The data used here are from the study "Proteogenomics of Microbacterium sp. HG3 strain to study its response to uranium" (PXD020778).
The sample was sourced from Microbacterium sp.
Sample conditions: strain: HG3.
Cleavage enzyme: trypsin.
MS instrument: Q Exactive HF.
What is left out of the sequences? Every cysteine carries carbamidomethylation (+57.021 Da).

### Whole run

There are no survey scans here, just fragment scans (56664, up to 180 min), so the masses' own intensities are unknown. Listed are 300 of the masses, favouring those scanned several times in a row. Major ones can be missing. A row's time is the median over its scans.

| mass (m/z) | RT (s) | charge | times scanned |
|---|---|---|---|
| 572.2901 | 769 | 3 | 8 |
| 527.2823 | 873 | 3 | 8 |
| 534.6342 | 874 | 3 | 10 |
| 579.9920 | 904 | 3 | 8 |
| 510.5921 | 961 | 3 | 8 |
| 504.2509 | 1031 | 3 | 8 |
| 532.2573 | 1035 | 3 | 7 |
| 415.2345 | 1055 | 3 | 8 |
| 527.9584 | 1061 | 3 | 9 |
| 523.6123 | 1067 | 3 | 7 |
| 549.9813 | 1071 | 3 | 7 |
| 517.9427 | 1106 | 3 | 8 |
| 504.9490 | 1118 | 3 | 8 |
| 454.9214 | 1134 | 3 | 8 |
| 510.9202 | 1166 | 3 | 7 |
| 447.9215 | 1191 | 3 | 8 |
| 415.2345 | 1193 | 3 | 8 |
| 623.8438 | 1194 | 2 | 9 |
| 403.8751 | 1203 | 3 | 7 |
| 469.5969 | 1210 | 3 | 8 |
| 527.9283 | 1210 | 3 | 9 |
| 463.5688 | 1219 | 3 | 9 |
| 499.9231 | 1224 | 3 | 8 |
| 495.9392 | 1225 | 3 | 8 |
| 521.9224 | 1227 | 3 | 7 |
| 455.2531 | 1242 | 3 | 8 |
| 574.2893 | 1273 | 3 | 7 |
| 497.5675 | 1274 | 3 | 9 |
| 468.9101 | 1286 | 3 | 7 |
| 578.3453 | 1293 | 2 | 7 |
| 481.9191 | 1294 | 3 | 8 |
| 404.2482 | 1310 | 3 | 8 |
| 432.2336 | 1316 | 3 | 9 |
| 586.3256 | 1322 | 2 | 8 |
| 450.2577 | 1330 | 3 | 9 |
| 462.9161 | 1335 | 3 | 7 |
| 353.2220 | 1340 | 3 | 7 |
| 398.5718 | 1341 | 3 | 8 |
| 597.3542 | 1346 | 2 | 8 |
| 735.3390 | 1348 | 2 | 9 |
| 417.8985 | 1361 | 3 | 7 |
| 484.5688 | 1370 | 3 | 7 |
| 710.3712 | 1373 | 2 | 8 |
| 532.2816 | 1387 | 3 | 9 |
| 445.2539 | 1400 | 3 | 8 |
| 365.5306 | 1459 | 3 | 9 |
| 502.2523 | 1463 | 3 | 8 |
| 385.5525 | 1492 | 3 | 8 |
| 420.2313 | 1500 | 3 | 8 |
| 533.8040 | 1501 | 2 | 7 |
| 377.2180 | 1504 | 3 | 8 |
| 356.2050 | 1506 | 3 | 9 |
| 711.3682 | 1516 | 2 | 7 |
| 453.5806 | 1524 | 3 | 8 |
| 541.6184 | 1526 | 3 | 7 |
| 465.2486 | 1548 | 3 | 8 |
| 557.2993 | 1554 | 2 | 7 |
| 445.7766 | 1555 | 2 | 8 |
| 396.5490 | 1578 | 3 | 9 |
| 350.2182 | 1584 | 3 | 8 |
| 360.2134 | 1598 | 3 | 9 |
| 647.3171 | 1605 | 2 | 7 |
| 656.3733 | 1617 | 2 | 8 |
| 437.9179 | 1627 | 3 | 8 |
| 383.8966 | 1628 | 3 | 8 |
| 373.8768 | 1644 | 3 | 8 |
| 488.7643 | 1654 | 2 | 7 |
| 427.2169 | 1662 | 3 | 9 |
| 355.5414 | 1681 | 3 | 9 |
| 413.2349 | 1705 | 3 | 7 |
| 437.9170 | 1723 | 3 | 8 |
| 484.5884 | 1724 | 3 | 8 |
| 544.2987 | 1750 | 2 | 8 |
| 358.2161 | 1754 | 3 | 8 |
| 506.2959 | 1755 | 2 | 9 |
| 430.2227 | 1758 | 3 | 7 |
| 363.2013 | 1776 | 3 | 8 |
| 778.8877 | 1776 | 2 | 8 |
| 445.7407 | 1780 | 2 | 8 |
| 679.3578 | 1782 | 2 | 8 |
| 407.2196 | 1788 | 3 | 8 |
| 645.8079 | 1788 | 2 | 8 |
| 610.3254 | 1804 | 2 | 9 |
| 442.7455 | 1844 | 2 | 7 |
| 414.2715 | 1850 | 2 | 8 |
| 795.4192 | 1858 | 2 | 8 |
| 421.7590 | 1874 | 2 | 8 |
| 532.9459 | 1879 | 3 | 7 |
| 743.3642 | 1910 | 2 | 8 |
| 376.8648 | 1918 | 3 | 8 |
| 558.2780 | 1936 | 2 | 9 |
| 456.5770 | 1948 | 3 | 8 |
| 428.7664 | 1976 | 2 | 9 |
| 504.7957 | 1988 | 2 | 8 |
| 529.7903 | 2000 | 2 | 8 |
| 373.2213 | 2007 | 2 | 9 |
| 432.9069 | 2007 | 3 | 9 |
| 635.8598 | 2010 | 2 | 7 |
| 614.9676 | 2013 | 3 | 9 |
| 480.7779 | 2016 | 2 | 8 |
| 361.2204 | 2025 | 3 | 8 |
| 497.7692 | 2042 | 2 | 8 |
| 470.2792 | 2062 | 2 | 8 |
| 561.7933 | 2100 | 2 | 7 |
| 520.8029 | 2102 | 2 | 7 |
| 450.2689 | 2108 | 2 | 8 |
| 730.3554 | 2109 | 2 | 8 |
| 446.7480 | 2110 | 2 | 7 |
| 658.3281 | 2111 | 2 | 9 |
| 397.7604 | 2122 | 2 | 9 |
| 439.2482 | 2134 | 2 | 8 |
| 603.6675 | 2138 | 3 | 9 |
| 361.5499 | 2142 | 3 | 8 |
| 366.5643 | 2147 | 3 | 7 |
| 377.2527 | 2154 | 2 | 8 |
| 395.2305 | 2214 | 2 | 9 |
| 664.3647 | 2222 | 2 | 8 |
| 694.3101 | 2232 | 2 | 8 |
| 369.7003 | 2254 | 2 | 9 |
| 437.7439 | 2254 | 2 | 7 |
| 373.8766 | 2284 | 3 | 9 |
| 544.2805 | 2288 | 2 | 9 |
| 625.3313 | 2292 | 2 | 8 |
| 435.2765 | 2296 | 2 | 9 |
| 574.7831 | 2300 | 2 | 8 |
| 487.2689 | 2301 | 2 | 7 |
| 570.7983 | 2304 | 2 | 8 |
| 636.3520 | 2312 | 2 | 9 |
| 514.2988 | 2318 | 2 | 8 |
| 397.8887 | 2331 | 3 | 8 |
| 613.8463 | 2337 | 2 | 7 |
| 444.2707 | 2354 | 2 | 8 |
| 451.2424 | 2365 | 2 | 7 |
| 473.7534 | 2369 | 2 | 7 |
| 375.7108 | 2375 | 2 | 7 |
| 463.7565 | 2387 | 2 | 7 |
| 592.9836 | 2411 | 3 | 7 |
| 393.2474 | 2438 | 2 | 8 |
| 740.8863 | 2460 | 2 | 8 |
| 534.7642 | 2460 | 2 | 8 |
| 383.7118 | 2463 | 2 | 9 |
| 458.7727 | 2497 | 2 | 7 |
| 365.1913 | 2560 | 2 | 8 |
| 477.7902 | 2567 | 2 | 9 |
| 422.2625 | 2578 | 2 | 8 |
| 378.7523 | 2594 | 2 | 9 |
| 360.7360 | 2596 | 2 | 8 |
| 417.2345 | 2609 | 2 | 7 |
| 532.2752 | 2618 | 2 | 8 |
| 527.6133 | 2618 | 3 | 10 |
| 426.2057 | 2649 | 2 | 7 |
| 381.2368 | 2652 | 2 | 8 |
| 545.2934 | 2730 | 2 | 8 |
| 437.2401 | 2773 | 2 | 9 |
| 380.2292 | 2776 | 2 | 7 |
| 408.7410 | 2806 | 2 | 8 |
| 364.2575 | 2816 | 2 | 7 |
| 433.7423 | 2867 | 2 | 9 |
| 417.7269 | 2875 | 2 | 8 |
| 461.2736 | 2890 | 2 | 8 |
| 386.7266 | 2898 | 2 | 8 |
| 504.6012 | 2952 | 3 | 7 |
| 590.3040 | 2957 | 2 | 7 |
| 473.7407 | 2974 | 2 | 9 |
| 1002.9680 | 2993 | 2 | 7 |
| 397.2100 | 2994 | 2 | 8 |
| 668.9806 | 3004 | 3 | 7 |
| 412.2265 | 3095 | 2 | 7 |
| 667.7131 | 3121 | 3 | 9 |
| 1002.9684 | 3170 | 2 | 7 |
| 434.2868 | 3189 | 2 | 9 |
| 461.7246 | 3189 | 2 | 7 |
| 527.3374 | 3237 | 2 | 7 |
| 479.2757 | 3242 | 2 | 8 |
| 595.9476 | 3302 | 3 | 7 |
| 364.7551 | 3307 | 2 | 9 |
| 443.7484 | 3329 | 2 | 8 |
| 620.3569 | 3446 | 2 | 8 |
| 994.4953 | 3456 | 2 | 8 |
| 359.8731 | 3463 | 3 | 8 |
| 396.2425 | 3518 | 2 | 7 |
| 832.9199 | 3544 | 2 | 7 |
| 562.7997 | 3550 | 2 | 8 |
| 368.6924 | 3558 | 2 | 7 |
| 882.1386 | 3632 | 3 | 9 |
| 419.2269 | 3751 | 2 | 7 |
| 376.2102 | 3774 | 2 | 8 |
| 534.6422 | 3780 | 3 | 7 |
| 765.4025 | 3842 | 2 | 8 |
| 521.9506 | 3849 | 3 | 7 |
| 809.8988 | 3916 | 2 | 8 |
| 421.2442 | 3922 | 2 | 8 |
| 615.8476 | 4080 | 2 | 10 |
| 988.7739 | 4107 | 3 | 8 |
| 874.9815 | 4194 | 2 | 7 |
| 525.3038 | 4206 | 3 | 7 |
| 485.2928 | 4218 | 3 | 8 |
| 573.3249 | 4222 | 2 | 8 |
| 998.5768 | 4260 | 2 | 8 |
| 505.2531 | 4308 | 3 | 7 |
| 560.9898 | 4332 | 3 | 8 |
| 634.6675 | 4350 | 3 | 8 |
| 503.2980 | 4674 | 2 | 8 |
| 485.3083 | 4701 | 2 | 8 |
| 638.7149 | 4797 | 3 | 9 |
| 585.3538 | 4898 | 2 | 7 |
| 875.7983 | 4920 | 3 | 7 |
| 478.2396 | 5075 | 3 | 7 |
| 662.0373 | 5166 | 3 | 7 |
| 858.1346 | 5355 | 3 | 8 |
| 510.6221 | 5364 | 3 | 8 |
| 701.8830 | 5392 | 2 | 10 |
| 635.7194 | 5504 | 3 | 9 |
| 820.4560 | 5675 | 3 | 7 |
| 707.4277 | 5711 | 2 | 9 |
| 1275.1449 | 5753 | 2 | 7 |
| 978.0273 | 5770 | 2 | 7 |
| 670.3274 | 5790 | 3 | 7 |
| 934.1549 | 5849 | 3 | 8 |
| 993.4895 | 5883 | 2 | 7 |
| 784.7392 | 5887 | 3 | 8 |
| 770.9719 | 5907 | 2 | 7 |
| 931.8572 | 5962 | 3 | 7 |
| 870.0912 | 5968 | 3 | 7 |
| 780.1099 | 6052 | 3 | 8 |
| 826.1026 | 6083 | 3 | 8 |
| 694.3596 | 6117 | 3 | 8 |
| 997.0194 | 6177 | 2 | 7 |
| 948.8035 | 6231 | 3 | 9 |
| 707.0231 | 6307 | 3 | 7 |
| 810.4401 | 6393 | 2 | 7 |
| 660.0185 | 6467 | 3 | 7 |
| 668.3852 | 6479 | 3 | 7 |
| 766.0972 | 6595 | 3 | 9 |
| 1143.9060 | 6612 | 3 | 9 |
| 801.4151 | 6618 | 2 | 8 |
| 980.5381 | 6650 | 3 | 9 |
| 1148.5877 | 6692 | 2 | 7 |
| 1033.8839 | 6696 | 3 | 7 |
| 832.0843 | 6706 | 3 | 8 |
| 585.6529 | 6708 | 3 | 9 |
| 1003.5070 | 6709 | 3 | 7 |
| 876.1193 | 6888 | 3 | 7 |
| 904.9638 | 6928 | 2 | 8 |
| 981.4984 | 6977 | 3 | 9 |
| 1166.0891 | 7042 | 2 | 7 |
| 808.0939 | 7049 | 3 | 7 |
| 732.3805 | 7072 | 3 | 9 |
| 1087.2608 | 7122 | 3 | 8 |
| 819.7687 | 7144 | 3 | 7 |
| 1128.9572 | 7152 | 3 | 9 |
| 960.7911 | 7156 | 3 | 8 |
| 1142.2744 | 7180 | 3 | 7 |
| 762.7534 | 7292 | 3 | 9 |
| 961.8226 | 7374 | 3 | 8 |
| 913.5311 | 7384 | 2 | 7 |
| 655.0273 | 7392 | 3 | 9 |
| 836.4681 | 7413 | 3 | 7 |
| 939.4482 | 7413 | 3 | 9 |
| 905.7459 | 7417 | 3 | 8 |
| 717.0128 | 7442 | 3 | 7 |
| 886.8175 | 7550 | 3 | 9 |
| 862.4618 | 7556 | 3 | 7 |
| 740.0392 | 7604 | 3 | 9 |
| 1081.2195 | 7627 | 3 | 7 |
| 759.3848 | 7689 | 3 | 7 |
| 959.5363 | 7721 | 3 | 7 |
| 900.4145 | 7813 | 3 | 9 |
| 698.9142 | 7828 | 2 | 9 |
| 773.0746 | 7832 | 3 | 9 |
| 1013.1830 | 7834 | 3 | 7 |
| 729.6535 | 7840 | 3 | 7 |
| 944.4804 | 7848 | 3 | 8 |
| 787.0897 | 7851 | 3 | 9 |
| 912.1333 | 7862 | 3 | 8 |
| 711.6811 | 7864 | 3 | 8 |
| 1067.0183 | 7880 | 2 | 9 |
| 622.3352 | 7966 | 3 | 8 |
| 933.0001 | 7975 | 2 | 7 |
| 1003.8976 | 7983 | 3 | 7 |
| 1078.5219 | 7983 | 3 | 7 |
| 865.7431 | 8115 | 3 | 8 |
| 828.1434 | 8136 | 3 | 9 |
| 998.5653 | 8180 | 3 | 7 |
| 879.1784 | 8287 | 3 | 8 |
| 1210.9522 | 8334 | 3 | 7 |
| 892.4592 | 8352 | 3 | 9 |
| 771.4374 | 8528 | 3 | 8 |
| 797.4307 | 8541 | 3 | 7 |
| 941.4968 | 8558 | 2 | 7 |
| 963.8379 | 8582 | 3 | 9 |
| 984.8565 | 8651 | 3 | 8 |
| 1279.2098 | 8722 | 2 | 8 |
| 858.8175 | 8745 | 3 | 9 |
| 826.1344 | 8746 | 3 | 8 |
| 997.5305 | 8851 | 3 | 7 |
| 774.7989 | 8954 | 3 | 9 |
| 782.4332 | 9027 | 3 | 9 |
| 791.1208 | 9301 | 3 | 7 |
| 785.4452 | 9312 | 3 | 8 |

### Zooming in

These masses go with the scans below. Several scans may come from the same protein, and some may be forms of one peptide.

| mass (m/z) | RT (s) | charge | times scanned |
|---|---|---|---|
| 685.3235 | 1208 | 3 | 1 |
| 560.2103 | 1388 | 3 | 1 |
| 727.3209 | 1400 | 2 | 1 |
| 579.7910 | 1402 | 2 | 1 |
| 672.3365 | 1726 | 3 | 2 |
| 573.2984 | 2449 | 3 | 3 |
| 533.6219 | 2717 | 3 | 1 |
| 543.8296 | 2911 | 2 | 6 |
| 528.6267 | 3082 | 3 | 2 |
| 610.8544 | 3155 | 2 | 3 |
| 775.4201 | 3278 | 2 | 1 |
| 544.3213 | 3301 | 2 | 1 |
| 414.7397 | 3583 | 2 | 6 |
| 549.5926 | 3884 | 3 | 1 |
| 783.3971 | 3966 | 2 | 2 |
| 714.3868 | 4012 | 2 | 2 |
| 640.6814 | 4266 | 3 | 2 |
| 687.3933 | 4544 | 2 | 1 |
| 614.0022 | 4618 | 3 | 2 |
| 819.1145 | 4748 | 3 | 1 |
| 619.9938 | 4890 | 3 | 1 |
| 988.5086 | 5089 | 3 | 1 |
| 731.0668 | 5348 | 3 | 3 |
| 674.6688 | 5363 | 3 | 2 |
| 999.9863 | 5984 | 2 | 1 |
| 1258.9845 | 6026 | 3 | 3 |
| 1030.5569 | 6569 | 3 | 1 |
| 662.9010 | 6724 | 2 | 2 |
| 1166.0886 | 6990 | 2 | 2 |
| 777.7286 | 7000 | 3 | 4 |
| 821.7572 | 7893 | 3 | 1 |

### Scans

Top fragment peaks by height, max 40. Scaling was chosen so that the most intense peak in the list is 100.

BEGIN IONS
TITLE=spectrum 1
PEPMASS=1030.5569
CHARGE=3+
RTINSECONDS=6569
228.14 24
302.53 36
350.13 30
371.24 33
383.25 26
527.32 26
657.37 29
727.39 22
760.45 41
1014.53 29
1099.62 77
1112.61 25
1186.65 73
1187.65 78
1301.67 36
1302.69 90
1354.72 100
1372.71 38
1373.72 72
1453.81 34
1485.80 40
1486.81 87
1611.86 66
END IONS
Potential peptides: not identified
Some peaks fit a peptide that may have been co-isolated: VADKIEAGMVYVNLVLADSPELPFGGVKR [z=3] - 527.32 [b5], 760.45 [y7], 1014.53 [b10], 1099.62 [y10], 1485.80 [y14]

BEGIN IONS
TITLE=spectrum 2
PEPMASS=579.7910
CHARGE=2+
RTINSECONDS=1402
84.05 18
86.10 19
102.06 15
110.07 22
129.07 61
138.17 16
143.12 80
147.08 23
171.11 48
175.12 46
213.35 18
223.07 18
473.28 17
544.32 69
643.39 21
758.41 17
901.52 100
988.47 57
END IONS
Potential peptides:
1. VADDDVAGVAAR 99%
Peak annotations: 129.07 [int AG], 143.12 [a2], 171.11 [b2], 175.12 [y1], 473.28 [y5], 544.32 [y6], 643.39 [y7], 758.41 [y8], 988.47 [y10]

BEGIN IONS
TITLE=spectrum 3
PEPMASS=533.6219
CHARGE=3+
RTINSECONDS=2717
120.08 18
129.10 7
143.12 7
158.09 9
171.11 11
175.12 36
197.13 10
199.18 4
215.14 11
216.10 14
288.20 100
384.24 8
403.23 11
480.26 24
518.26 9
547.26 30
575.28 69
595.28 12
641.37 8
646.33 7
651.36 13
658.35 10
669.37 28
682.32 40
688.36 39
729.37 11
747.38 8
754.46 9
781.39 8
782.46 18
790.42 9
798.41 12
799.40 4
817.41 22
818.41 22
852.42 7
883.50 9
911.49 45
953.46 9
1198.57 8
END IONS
Potential peptides:
1. IGGRPSTLELGDDLR 99%
Peak annotations: 143.12 [a2], 158.09 [y1-17], 171.11 [b2], 175.12 [y1], 197.13 [int TL-18], 215.14 [int TL], 288.20 [y2], 384.24 [b4], 403.23 [y3], 518.26 [y4], 575.28 [y5], 641.37 [a7], 651.36 [b7-18], 669.37 [b7], 688.36 [y6], 754.46 [a8], 782.46 [b8], 799.40 [y7-18], 817.41 [y7], 883.50 [a9], 911.49 [b9]
Probable second peptide in the scan: RFNEVTAVSDFSAR [z=3] - 480.26 [y4], 547.26 [b4], 595.28 [y5], 646.33 [b5], 682.32 [y6], 747.38 [b6], 818.41 [b7], 852.42 [y8], 953.46 [y9]

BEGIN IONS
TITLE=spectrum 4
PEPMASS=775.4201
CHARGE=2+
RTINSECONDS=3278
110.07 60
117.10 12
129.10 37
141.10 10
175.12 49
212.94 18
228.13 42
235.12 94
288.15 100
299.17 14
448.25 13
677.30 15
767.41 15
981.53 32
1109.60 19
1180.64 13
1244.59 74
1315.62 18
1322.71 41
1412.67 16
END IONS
Potential peptides:
1. VQAAAQTLGYVVSSR 99%
Peak annotations: 175.12 [y1], 228.13 [b2], 299.17 [b3], 448.25 [y4], 767.41 [y7], 981.53 [y9], 1109.60 [y10], 1180.64 [y11], 1322.71 [y13]

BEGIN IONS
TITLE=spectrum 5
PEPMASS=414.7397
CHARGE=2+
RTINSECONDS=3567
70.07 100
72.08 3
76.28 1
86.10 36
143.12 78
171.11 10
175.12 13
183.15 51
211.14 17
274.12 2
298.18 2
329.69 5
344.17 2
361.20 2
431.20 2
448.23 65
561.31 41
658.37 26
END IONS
Potential peptides:
1. GLPLSWR 99%
Peak annotations: 70.07 [imm P], 86.10 [imm L/I], 143.12 [a2], 171.11 [b2], 175.12 [y1], 183.15 [int LP-28], 211.14 [int LP], 274.12 [int SW], 298.18 [int PLS], 329.69 [y5^2], 344.17 [y2-17], 361.20 [y2], 431.20 [y3-17], 448.23 [y3], 561.31 [y4], 658.37 [y5]

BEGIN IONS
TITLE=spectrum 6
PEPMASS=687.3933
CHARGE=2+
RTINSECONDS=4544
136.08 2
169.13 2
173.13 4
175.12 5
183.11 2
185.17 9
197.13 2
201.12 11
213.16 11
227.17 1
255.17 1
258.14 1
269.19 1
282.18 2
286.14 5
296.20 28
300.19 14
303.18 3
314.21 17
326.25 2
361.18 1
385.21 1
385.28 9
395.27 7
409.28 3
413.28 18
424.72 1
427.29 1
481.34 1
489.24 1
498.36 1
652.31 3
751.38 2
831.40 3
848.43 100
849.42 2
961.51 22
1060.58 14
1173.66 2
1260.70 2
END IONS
Potential peptides:
1. ISIVIPVYQGER 99%
Peak annotations: 136.08 [imm Y], 169.13 [int PV-28], 173.13 [a2], 175.12 [y1], 183.11 [b2-18], 185.17 [int IV-28], 197.13 [int PV], 201.12 [b2], 213.16 [int IV], 282.18 [int SIV-18], 296.20 [b3-18], 300.19 [int SIV], 314.21 [b3], 326.25 [int IVI], 361.18 [y3], 385.28 [a4], 395.27 [b4-18], 409.28 [int VIPV], 413.28 [b4], 424.72 [y7^2], 489.24 [y4], 652.31 [y5], 751.38 [y6], 831.40 [y7-17], 848.43 [y7], 961.51 [y8], 1060.58 [y9], 1173.66 [y10], 1260.70 [y11]

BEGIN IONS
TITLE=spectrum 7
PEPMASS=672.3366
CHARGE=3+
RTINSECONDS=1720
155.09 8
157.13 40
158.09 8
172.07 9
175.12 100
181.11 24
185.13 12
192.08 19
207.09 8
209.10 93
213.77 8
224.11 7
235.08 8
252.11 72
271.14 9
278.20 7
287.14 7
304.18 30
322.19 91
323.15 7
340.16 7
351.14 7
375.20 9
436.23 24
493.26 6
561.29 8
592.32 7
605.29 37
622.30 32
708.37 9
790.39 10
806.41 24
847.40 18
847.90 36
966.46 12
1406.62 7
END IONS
Potential peptides:
1. IAHNGVVDSREEFSVAER 99%
Peak annotations: 157.13 [a2], 158.09 [y1-17], 172.07 [int NG], 175.12 [y1], 181.11 [int AH-28], 185.13 [b2], 209.10 [int AH], 224.11 [int HN-28], 252.11 [int HN], 271.14 [int NGV], 287.14 [y2-17], 304.18 [b3-18], 322.19 [b3], 323.15 [int AHN], 375.20 [y3], 436.23 [b4], 493.26 [b5], 561.29 [y5], 592.32 [b6], 605.29 [y10^2], 708.37 [y6], 790.39 [y14^2], 806.41 [b8], 847.40 [y15^2], 847.90 [b16-17^2], 966.46 [y8]

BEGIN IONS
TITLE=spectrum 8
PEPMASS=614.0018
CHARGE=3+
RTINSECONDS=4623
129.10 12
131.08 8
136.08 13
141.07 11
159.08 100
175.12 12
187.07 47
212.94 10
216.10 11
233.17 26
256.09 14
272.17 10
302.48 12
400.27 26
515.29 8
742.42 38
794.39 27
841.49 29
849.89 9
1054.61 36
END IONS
Potential peptides:
1. DASANTLLNVVNLDKPR 99%
Peak annotations: 159.08 [a2], 175.12 [y1], 187.07 [b2], 216.10 [int NT], 256.09 [b3-18], 272.17 [y2], 400.27 [y3], 515.29 [y4], 742.42 [y6], 841.49 [y7], 1054.61 [y9]

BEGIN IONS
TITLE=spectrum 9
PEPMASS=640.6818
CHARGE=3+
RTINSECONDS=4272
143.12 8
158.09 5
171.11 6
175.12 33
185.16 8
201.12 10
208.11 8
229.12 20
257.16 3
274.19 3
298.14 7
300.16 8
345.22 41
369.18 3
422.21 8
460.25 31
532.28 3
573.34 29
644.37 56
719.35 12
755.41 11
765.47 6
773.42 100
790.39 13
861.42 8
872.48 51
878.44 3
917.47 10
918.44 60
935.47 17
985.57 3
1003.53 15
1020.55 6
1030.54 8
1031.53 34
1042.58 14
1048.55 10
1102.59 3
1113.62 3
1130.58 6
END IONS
Potential peptides:
1. QPGRPAEAAGLVEALDAVR 99%
Peak annotations: 143.12 [int GL-28], 158.09 [y1-17], 171.11 [int GL], 175.12 [y1], 201.12 [int VE-28], 208.11 [b2-18], 229.12 [int VE], 257.16 [y2-17], 274.19 [y2], 298.14 [int PAE], 300.16 [int VEA], 345.22 [y3], 422.21 [b4-17], 460.25 [y4], 573.34 [y5], 644.37 [y6], 719.35 [b7-17], 755.41 [y7-18], 773.42 [y7], 790.39 [b8-17], 861.42 [b9-17], 872.48 [y8], 917.47 [b10-18], 918.44 [b10-17], 935.47 [b10], 985.57 [y9], 1020.55 [a11], 1030.54 [b11-18], 1031.53 [b11-17], 1042.58 [y10], 1048.55 [b11], 1113.62 [y11], 1130.58 [b12-17]

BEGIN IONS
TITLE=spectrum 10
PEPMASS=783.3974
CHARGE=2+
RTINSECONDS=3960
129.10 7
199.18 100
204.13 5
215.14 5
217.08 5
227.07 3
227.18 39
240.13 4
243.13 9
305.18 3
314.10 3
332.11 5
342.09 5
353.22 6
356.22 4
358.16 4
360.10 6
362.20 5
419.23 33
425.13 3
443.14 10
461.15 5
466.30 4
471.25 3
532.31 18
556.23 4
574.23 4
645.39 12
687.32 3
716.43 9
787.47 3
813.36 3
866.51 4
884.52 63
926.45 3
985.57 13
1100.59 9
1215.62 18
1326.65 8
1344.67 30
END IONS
Potential peptides:
1. KTYGHVSDGMIASAK via the M+1 peak 40%
2. IPDFRDREGFEGK 15%
Different peptides fit this precursor.
Peak annotations, taking the likeliest candidate: 129.10 [y1-18], 305.18 [y3]

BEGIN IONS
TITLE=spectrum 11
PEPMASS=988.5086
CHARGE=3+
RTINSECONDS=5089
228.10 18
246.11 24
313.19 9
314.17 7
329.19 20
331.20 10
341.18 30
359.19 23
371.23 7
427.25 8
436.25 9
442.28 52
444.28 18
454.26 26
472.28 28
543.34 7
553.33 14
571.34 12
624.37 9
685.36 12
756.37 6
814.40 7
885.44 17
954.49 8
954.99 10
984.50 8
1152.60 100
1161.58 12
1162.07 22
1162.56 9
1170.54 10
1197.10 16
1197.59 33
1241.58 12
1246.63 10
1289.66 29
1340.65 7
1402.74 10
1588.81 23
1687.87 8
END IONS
Potential peptides:
1. TGSLLVAGEEVGYVGELHPAVAEGADLPGR 99%
Peak annotations: 228.10 [b3-18], 246.11 [b3], 329.19 [y3], 331.20 [a4], 341.18 [b4-18], 359.19 [b4], 371.23 [int GSLL], 442.28 [y4], 444.28 [a5], 454.26 [b5-18], 472.28 [b5], 553.33 [b6-18], 571.34 [b6], 624.37 [b7-18], 685.36 [y7], 814.40 [y8], 885.44 [y9], 954.49 [y19^2], 954.99 [b19^2], 1152.60 [y12], 1246.63 [y25^2], 1289.66 [y13], 1402.74 [y14], 1588.81 [y16], 1687.87 [y17]

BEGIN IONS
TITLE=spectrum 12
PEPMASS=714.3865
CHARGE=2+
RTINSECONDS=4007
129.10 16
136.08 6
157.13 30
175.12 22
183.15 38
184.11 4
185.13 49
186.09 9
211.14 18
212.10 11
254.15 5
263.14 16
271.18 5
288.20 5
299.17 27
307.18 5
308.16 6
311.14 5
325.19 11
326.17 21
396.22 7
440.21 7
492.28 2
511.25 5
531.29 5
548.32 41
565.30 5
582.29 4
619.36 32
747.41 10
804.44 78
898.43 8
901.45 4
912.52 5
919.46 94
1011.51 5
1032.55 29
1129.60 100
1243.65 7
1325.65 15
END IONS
Potential peptides:
1. LANPLDGQAPYLR 99%
Peak annotations: 136.08 [imm Y], 157.13 [a2], 175.12 [y1], 183.15 [int PL-28], 184.11 [int NP-28], 185.13 [b2], 186.09 [int AN], 211.14 [int PL], 212.10 [int NP], 271.18 [a3], 288.20 [y2], 299.17 [b3], 325.19 [int NPL], 326.17 [int PLD], 396.22 [b4], 440.21 [int NPLD], 492.28 [b5-17], 511.25 [int PLDGQ], 531.29 [y4-17], 548.32 [y4], 565.30 [y10^2], 582.29 [int PLDGQA], 619.36 [y5], 747.41 [y6], 804.44 [y7], 901.45 [y8-18], 919.46 [y8], 1032.55 [y9], 1129.60 [y10], 1243.65 [y11]

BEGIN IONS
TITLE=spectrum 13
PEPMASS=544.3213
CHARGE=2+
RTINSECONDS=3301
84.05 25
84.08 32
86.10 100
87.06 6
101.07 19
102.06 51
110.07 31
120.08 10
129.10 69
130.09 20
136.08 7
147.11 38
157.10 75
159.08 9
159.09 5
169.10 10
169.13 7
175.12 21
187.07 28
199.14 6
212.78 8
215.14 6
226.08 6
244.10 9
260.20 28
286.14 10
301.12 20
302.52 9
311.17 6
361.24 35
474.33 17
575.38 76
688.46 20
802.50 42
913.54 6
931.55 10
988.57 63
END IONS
Potential peptides:
1. VGQ(deam)NLTLTLK 99%
Peak annotations: 84.08 [imm K-17], 86.10 [imm L/I], 87.06 [imm N], 129.10 [a2], 130.09 [y1-17], 147.11 [y1], 157.10 [b2], 159.08 [int GQ(deam)-28], 187.07 [int GQ(deam)], 215.14 [int LT], 244.10 [int Q(deam)N], 260.20 [y2], 286.14 [b3], 301.12 [int GQ(deam)N], 361.24 [y3], 474.33 [y4], 575.38 [y5], 688.46 [y6], 802.50 [y7], 913.54 [y8-18], 931.55 [y8], 988.57 [y9]

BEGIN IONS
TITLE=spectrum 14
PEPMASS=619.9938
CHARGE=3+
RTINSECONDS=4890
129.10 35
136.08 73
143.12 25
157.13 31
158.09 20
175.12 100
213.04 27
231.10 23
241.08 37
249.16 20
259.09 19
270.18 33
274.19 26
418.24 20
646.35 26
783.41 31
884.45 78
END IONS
Potential peptides:
1. EEGLGVLYITHDLATAR 90%
Peak annotations: 136.08 [imm Y], 158.09 [y1-17], 175.12 [y1], 231.10 [a2], 241.08 [b2-18], 259.09 [b2], 270.18 [int LGV], 418.24 [y4], 646.35 [y6], 783.41 [y7], 884.45 [y8]

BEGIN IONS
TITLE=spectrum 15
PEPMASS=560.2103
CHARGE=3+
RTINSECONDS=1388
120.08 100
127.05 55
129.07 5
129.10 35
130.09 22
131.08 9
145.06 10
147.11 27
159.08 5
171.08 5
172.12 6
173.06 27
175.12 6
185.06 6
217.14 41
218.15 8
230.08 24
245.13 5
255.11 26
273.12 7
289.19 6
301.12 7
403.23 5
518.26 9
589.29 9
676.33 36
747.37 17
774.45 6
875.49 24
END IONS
Potential peptides: no reliable match

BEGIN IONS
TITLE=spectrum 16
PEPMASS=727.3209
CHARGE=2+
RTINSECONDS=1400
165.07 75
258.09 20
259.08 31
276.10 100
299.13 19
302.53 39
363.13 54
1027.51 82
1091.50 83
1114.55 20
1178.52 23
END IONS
Potential peptides:
1. M(ox)QSPETAEEM(ox)LR 60%
Peak annotations: 258.09 [b2-18], 259.08 [b2-17], 276.10 [b2], 299.13 [b3-64], 363.13 [b3], 1027.51 [y9-64], 1091.50 [y9], 1178.52 [y10]

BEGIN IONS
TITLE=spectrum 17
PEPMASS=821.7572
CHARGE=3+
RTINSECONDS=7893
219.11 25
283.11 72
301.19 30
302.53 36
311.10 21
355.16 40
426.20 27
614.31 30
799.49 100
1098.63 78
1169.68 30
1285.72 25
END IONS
Potential peptides:
1. M(ox)YDGIVQELIDEFGRLPGIGPK 60%
Peak annotations: 283.11 [a2], 301.19 [y3], 311.10 [b2], 1285.72 [y12]

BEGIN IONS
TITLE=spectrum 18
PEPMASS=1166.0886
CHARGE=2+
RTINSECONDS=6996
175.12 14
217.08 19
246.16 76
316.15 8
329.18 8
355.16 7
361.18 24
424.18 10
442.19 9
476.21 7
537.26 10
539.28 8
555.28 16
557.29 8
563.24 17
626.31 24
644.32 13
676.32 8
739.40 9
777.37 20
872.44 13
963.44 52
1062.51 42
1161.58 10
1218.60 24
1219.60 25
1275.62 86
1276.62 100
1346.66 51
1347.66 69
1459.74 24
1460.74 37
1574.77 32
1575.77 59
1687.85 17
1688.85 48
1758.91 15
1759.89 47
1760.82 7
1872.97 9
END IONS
Potential peptides:
1. SEVGSLALDLAGGVVGETLSDDAR 75%
2. SEVGSLAIDLAGGVVGETLSDDAR 25%
Leucine and isoleucine cannot be told apart here.
Peak annotations, taking the likeliest candidate: 175.12 [y1], 217.08 [b2], 246.16 [y2], 316.15 [b3], 329.18 [int GSLA], 355.16 [b4-18], 361.18 [y3], 442.19 [b5-18], 476.21 [y4], 555.28 [b6-18], 563.24 [y5], 626.31 [b7-18], 644.32 [b7], 676.32 [y6], 739.40 [b8-18], 777.37 [y7], 872.44 [b9], 963.44 [y9], 1062.51 [y10], 1161.58 [y11], 1218.60 [y12], 1219.60 [y12 iso1], 1275.62 [y13], 1276.62 [y13 iso1], 1346.66 [y14], 1347.66 [y14 iso1], 1459.74 [y15], 1460.74 [y15 iso1], 1574.77 [y16], 1575.77 [y16 iso1], 1687.85 [y17]

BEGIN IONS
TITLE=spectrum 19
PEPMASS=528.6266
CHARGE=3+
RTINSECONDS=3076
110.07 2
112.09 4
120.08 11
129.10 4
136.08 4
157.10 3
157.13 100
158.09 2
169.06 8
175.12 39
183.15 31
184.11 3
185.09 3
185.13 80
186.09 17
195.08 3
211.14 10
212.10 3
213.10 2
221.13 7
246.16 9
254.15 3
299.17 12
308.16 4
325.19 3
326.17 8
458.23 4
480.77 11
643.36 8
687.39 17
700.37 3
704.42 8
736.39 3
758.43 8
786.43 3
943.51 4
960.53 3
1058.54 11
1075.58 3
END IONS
Relative to scan 12, this peptide measures about 156.10 Da heavier. Shared peaks include that scan's b2, b3 and y1. Moved by the same mass, divided by the ion's charge: scan 12's y4 to 704.42 (y5 here), y7 to 960.53 (y8 here), y8 to 1075.58 (y9 here), y10^2 to 643.36 (y11^2 here).
Potential peptides:
1. LANPLDGQAPYLRR 90%
Peak annotations: 112.09 [imm R-17], 136.08 [imm Y], 157.13 [a2], 158.09 [y1-17], 175.12 [y1], 183.15 [int PL-28], 184.11 [int NP-28], 185.13 [b2], 186.09 [int AN], 211.14 [int PL], 212.10 [int NP], 299.17 [b3], 325.19 [int NPL], 326.17 [int PLD], 480.77 [y8^2], 643.36 [y11^2], 687.39 [y5-17], 700.37 [y12^2], 704.42 [y5], 758.43 [y6-17], 943.51 [y8-17], 960.53 [y8], 1058.54 [y9-17], 1075.58 [y9]

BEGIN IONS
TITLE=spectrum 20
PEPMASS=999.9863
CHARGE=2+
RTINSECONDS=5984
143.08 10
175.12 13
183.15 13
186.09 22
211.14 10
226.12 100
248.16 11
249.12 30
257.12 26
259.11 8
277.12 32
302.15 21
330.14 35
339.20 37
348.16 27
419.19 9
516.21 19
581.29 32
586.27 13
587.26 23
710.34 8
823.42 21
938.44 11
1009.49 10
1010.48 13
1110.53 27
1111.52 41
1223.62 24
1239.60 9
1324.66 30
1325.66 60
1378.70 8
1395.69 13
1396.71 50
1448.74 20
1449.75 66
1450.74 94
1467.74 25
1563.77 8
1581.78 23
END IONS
Potential peptides:
1. EFAANAATLTADLEGFETK 99%
Peak annotations: 248.16 [y2], 249.12 [a2], 257.12 [int AAN], 259.11 [b2-18], 277.12 [b2], 330.14 [b3-18], 348.16 [b3], 419.19 [b4], 516.21 [b5-17], 581.29 [y5], 586.27 [b6-18], 710.34 [y6], 823.42 [y7], 938.44 [y8], 1009.49 [y9], 1010.48 [y9 iso1], 1110.53 [y10], 1223.62 [y11], 1324.66 [y12], 1395.69 [y13], 1448.74 [y14-18], 1563.77 [y15-17]

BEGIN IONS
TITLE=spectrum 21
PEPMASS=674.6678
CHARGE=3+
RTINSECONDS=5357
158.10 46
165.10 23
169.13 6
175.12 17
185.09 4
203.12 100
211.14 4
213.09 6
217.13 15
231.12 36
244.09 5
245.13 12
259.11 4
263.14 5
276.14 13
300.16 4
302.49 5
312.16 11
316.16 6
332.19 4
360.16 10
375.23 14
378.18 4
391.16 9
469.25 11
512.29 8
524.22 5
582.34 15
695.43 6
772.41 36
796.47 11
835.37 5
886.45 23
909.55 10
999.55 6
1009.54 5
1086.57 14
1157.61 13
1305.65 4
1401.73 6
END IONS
Potential peptides:
1. MVFQDPFASLNPYHSIR 99%
Peak annotations: 175.12 [y1], 185.09 [int DP-28], 203.12 [a2], 213.09 [int DP], 217.13 [int PF-28], 231.12 [b2], 244.09 [int QD], 245.13 [int PF], 276.14 [int FQ], 316.16 [int PFA], 360.16 [int DPF], 375.23 [y3], 378.18 [b3], 391.16 [int FQD], 512.29 [y4], 772.41 [y6], 886.45 [y7], 1086.57 [y9], 1157.61 [y10], 1401.73 [y12]

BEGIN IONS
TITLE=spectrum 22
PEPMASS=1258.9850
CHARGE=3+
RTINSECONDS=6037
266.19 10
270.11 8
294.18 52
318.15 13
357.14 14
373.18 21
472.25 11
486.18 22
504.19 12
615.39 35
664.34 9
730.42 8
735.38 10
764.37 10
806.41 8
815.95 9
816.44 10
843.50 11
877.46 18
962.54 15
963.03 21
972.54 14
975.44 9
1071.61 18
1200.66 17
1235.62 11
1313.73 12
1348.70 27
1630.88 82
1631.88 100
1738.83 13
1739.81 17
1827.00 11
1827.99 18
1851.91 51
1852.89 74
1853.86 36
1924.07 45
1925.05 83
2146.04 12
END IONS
Potential peptides:
1. SEGTEPFQVAAAGGHAEVLPPVPGYLEVELDKLQAR 90%
Peak annotations: 294.18 [int PPV], 318.15 [int PGY], 357.14 [b4-18], 373.18 [int PFQ], 472.25 [int PFQV], 486.18 [b5-18], 504.19 [b5], 615.39 [y5], 730.42 [y6], 815.95 [y14^2], 816.44 [y14^2 iso1], 843.50 [y7], 962.54 [y17^2], 963.03 [y17^2 iso1], 972.54 [y8], 975.44 [b9], 1071.61 [y9], 1200.66 [y10], 1313.73 [y11], 1630.88 [y14], 1631.88 [y14 iso1], 1738.83 [b18], 1827.00 [y16], 1827.99 [y16 iso1], 1851.91 [b19], 1924.07 [y17]

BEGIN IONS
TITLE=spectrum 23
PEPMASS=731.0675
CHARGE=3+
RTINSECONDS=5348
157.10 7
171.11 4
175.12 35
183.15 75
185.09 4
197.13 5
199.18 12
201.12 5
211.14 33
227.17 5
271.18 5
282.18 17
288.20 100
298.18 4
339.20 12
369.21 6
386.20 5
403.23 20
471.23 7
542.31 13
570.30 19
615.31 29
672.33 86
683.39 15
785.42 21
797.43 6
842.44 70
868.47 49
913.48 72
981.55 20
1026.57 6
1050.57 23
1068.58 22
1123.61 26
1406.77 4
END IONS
Potential peptides:
1. GLYHVLGGAISPIAGIGPDDLR 99%
Peak annotations: 157.10 [int SP-28], 171.11 [b2], 175.12 [y1], 183.15 [int PI-28], 185.09 [int SP], 201.12 [int IS], 211.14 [int PI], 271.18 [y2-17], 282.18 [int PIA], 288.20 [y2], 298.18 [int ISP], 339.20 [int PIAG], 369.21 [int AISP], 386.20 [y3-17], 403.23 [y3], 471.23 [b4], 542.31 [a5], 570.30 [b5], 615.31 [y5], 672.33 [y6], 683.39 [b6], 785.42 [y7], 797.43 [b8], 842.44 [y8], 868.47 [b9], 913.48 [y9], 981.55 [b10], 1026.57 [y10], 1050.57 [b11-18], 1068.58 [b11], 1123.61 [y11], 1406.77 [b15]

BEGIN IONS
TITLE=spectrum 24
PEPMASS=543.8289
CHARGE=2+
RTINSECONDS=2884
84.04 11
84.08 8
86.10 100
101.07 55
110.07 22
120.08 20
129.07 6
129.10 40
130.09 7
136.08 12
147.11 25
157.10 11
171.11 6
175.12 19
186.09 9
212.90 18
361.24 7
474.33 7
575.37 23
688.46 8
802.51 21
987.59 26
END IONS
Compared with scan 13, this peptide measures about 0.98 Da lighter. Recurring here: that scan's b2, y1, y3, y4, y5, y6 and y7. Shifted by that mass: scan 13's y9 to 987.59.
Potential peptides:
1. VGQNLTLTLK 99%
Peak annotations: 84.04 [imm Q-17], 84.08 [imm K-17], 86.10 [imm L/I], 101.07 [imm Q], 129.10 [a2], 130.09 [y1-17], 147.11 [y1], 157.10 [b2], 186.09 [int GQ], 361.24 [y3], 474.33 [y4], 575.37 [y5], 688.46 [y6], 802.51 [y7], 987.59 [y9]

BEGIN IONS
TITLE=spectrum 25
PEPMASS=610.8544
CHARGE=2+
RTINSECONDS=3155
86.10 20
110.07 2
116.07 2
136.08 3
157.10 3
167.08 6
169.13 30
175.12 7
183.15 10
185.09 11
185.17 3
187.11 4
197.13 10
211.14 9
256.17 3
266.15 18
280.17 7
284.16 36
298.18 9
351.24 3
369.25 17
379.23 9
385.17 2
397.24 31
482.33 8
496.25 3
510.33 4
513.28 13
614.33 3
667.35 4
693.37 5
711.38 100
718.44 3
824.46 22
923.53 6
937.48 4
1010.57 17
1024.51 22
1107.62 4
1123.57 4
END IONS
Potential peptides:
1. IPSVLPTPPSGR 99%
Peak annotations: 86.10 [imm L/I], 157.10 [int PS-28], 167.08 [int PS-18], 175.12 [y1], 183.15 [a2], 185.09 [int PS], 187.11 [int SV], 211.14 [b2], 266.15 [int PSV-18], 280.17 [b3-18], 284.16 [int PSV], 298.18 [b3], 369.25 [a4], 379.23 [b4-18], 397.24 [b4], 482.33 [a5], 496.25 [y5-17], 510.33 [b5], 513.28 [y5], 614.33 [y6], 693.37 [y7-18], 711.38 [y7], 824.46 [y8], 923.53 [y9], 1010.57 [y10], 1107.62 [y11]

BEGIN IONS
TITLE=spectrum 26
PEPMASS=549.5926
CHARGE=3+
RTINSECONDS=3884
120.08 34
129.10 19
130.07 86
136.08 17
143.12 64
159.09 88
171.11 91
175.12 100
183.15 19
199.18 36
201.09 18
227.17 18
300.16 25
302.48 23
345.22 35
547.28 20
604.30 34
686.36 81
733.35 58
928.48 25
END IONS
Potential peptides:
1. LLDEAGWEEGSDGIR 90%
Peak annotations: 143.12 [int GI-28], 159.09 [imm W], 171.11 [int GI], 175.12 [y1], 199.18 [a2], 201.09 [int EA], 227.17 [b2], 345.22 [y3], 547.28 [y5], 604.30 [y6], 733.35 [y7]

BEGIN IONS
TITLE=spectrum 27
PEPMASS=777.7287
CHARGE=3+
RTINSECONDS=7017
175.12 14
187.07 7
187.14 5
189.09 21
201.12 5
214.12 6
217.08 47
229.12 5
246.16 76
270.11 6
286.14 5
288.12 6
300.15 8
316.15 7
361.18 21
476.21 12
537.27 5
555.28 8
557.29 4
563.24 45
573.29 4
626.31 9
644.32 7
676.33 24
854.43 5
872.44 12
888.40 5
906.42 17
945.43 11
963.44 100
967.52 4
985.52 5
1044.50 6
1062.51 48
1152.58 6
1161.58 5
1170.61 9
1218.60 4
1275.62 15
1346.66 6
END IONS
Potential peptides:
1. SEVGSLALDLAGGVVGETLSDDAR 75%
2. SEVGSLAIDLAGGVVGETLSDDAR 25%
Leucine and isoleucine cannot be told apart here.
Peak annotations, taking the likeliest candidate: 175.12 [y1], 187.07 [int GE], 189.09 [a2], 201.12 [int SL], 214.12 [int GGV], 217.08 [b2], 229.12 [int EV], 246.16 [y2], 270.11 [int GET-18], 286.14 [int EVG], 288.12 [int GET], 300.15 [int ALD], 316.15 [b3], 361.18 [y3], 476.21 [y4], 555.28 [b6-18], 563.24 [y5], 573.29 [b6], 626.31 [b7-18], 644.32 [b7], 676.33 [y6], 854.43 [b9-18], 872.44 [b9], 888.40 [y8-18], 906.42 [y8], 945.43 [y9-18], 963.44 [y9], 967.52 [b10-18], 985.52 [b10], 1044.50 [y10-18], 1062.51 [y10], 1161.58 [y11], 1170.61 [b13], 1218.60 [y12], 1275.62 [y13], 1346.66 [y14]

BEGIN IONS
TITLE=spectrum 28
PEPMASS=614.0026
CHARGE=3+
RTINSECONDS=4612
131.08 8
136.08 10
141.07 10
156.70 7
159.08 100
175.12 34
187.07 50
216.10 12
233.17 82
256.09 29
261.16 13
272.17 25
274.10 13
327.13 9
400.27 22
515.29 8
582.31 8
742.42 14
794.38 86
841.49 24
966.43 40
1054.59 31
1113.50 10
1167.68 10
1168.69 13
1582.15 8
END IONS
The same precursor as scan 8 and at about the same time. Recurring here: that scan's b2, y1, y2, y3, y4, y6, y7 and y9.
Potential peptides:
1. DASANTLLNVVNLDKPR 99%
Peak annotations: 159.08 [a2], 175.12 [y1], 187.07 [b2], 216.10 [int NT], 256.09 [b3-18], 272.17 [y2], 274.10 [b3], 327.13 [b4-18], 400.27 [y3], 515.29 [y4], 742.42 [y6], 841.49 [y7], 1054.59 [y9], 1167.68 [y10]

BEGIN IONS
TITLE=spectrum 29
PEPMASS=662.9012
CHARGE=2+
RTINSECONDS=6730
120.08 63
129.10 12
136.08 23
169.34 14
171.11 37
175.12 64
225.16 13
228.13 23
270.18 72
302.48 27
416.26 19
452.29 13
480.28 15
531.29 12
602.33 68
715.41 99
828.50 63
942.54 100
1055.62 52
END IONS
Potential peptides:
1. LGVLNLLADLQR 99%
Peak annotations: 171.11 [b2], 175.12 [y1], 228.13 [int LN], 270.18 [b3], 416.26 [y3], 480.28 [b5-17], 531.29 [y4], 602.33 [y5], 715.41 [y6], 828.50 [y7], 942.54 [y8], 1055.62 [y9]

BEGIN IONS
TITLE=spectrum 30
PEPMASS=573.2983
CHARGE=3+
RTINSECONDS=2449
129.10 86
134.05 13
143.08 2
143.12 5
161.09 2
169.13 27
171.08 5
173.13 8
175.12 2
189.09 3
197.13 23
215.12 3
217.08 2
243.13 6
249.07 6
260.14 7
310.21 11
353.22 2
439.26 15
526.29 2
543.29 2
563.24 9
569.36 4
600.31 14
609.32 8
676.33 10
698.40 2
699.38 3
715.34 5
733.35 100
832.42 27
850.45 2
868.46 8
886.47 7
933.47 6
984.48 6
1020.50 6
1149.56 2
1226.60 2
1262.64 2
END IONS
Potential peptides:
1. MKPVIESTVGIRGTDD 99%
Peak annotations: 134.05 [y1], 161.09 [int ST-28], 169.13 [int PV-28], 171.08 [int ST-18], 189.09 [int ST], 197.13 [int PV], 217.08 [int ES], 243.13 [int IE], 249.07 [y2], 260.14 [b2], 310.21 [int PVI], 439.26 [int PVIE], 526.29 [int PVIES], 563.24 [y5], 676.33 [y6], 715.34 [y7-18], 733.35 [y7], 832.42 [y8], 868.46 [b8-18], 886.47 [b8], 933.47 [y9], 1020.50 [y10]

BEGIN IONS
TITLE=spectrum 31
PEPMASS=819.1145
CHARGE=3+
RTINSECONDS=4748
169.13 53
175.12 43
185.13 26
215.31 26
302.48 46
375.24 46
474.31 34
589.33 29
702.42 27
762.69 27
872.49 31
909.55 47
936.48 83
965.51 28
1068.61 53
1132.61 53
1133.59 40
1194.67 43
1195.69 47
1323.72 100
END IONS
Potential peptides:
1. ALASRPSLLVADEPVSM(ox)LDVSIR 90%
Peak annotations: 175.12 [y1], 185.13 [b2], 375.24 [y3], 474.31 [y4], 589.33 [y5], 702.42 [y6], 872.49 [y8-64], 909.55 [b9], 936.48 [y8], 1068.61 [y10-64], 1132.61 [y10], 1194.67 [b12], 1323.72 [b13]

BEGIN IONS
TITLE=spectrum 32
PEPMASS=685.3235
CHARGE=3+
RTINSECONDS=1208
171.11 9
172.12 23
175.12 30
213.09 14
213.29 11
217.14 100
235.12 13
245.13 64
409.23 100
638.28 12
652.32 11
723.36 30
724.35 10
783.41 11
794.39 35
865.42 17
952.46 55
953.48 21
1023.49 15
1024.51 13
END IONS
Potential peptides:
1. (ac)-STPTSASTQQASAAAQDPHR 90%
Peak annotations: 175.12 [y1], 213.09 [b2-18], 235.12 [int PH], 409.23 [y3], 652.32 [y5], 723.36 [y6], 794.39 [y7], 865.42 [y8], 952.46 [y9], 1023.49 [y10]

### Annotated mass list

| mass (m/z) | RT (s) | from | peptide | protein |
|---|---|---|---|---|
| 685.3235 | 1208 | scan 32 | (ac)-STPTSASTQQASAAAQDPHR | - |
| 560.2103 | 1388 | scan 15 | not assigned | - |
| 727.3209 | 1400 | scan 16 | M(ox)QSPETAEEM(ox)LR (uncertain) | rsfS, if the peptide is right |
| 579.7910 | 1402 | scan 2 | VADDDVAGVAAR | - |
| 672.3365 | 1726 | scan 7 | IAHNGVVDSREEFSVAER | - |
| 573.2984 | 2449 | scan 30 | MKPVIESTVGIRGTDD | - |
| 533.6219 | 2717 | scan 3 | IGGRPSTLELGDDLR | - |
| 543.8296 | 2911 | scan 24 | VGQNLTLTLK | - |
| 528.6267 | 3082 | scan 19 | LANPLDGQAPYLRR | pheT |
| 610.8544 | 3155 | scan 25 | IPSVLPTPPSGR | pheT |
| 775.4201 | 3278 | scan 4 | VQAAAQTLGYVVSSR | - |
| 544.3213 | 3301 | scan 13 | VGQ(deam)NLTLTLK | - |
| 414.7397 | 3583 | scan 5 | GLPLSWR | - |
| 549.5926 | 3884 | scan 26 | LLDEAGWEEGSDGIR | - |
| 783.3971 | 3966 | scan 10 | KTYGHVSDGMIASAK via the M+1 peak (only a guess) | a variant or close relative of pheT, if the peptide is right |
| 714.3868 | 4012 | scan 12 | LANPLDGQAPYLR | pheT |
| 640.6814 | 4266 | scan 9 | QPGRPAEAAGLVEALDAVR | pheT |
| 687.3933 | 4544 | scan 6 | ISIVIPVYQGER | - |
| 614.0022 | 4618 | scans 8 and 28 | DASANTLLNVVNLDKPR | - |
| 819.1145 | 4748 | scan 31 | ALASRPSLLVADEPVSM(ox)LDVSIR | ABC transporter ATP-binding protein (A0AAD3X0D9) |
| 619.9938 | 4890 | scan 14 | EEGLGVLYITHDLATAR | ABC transporter ATP-binding protein (A0AAD3X0D9) |
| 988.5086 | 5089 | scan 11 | TGSLLVAGEEVGYVGELHPAVAEGADLPGR | pheT |
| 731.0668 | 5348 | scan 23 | GLYHVLGGAISPIAGIGPDDLR | recR |
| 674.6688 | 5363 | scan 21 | MVFQDPFASLNPYHSIR | ABC transporter ATP-binding protein (A0AAD3X0D9) |
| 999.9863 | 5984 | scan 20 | EFAANAATLTADLEGFETK | - |
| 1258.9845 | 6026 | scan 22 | SEGTEPFQVAAAGGHAEVLPPVPGYLEVELDKLQAR | - |
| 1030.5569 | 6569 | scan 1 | not assigned | - |
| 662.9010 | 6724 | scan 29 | LGVLNLLADLQR | ABC transporter ATP-binding protein (A0AAD3X0D9) |
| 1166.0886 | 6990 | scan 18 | SEVGSLALDLAGGVVGETLSDDAR (I or L uncertain) | - |
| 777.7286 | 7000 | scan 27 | SEVGSLALDLAGGVVGETLSDDAR (I or L uncertain) | - |
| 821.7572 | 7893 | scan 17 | M(ox)YDGIVQELIDEFGRLPGIGPK (uncertain) | recR, if the peptide is right |

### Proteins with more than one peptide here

- Scans 9, 11, 12, 19 and 25: 5 peptides of Phenylalanine--tRNA ligase beta subunit (pheT, A0AAJ5VDG8, Microbacterium maritypicum). These scans cover residues 489-500, 551-564, 645-663 and 688-717 of its 836 residues. Scan 10 may belong here too.
- Scans 14, 21, 29 and 31: 4 peptides of ABC transporter ATP-binding protein (F6W70_11465, A0AAD3X0D9, Microbacterium maritypicum). These scans cover residues 88-104 and 161-212 of its 268 residues.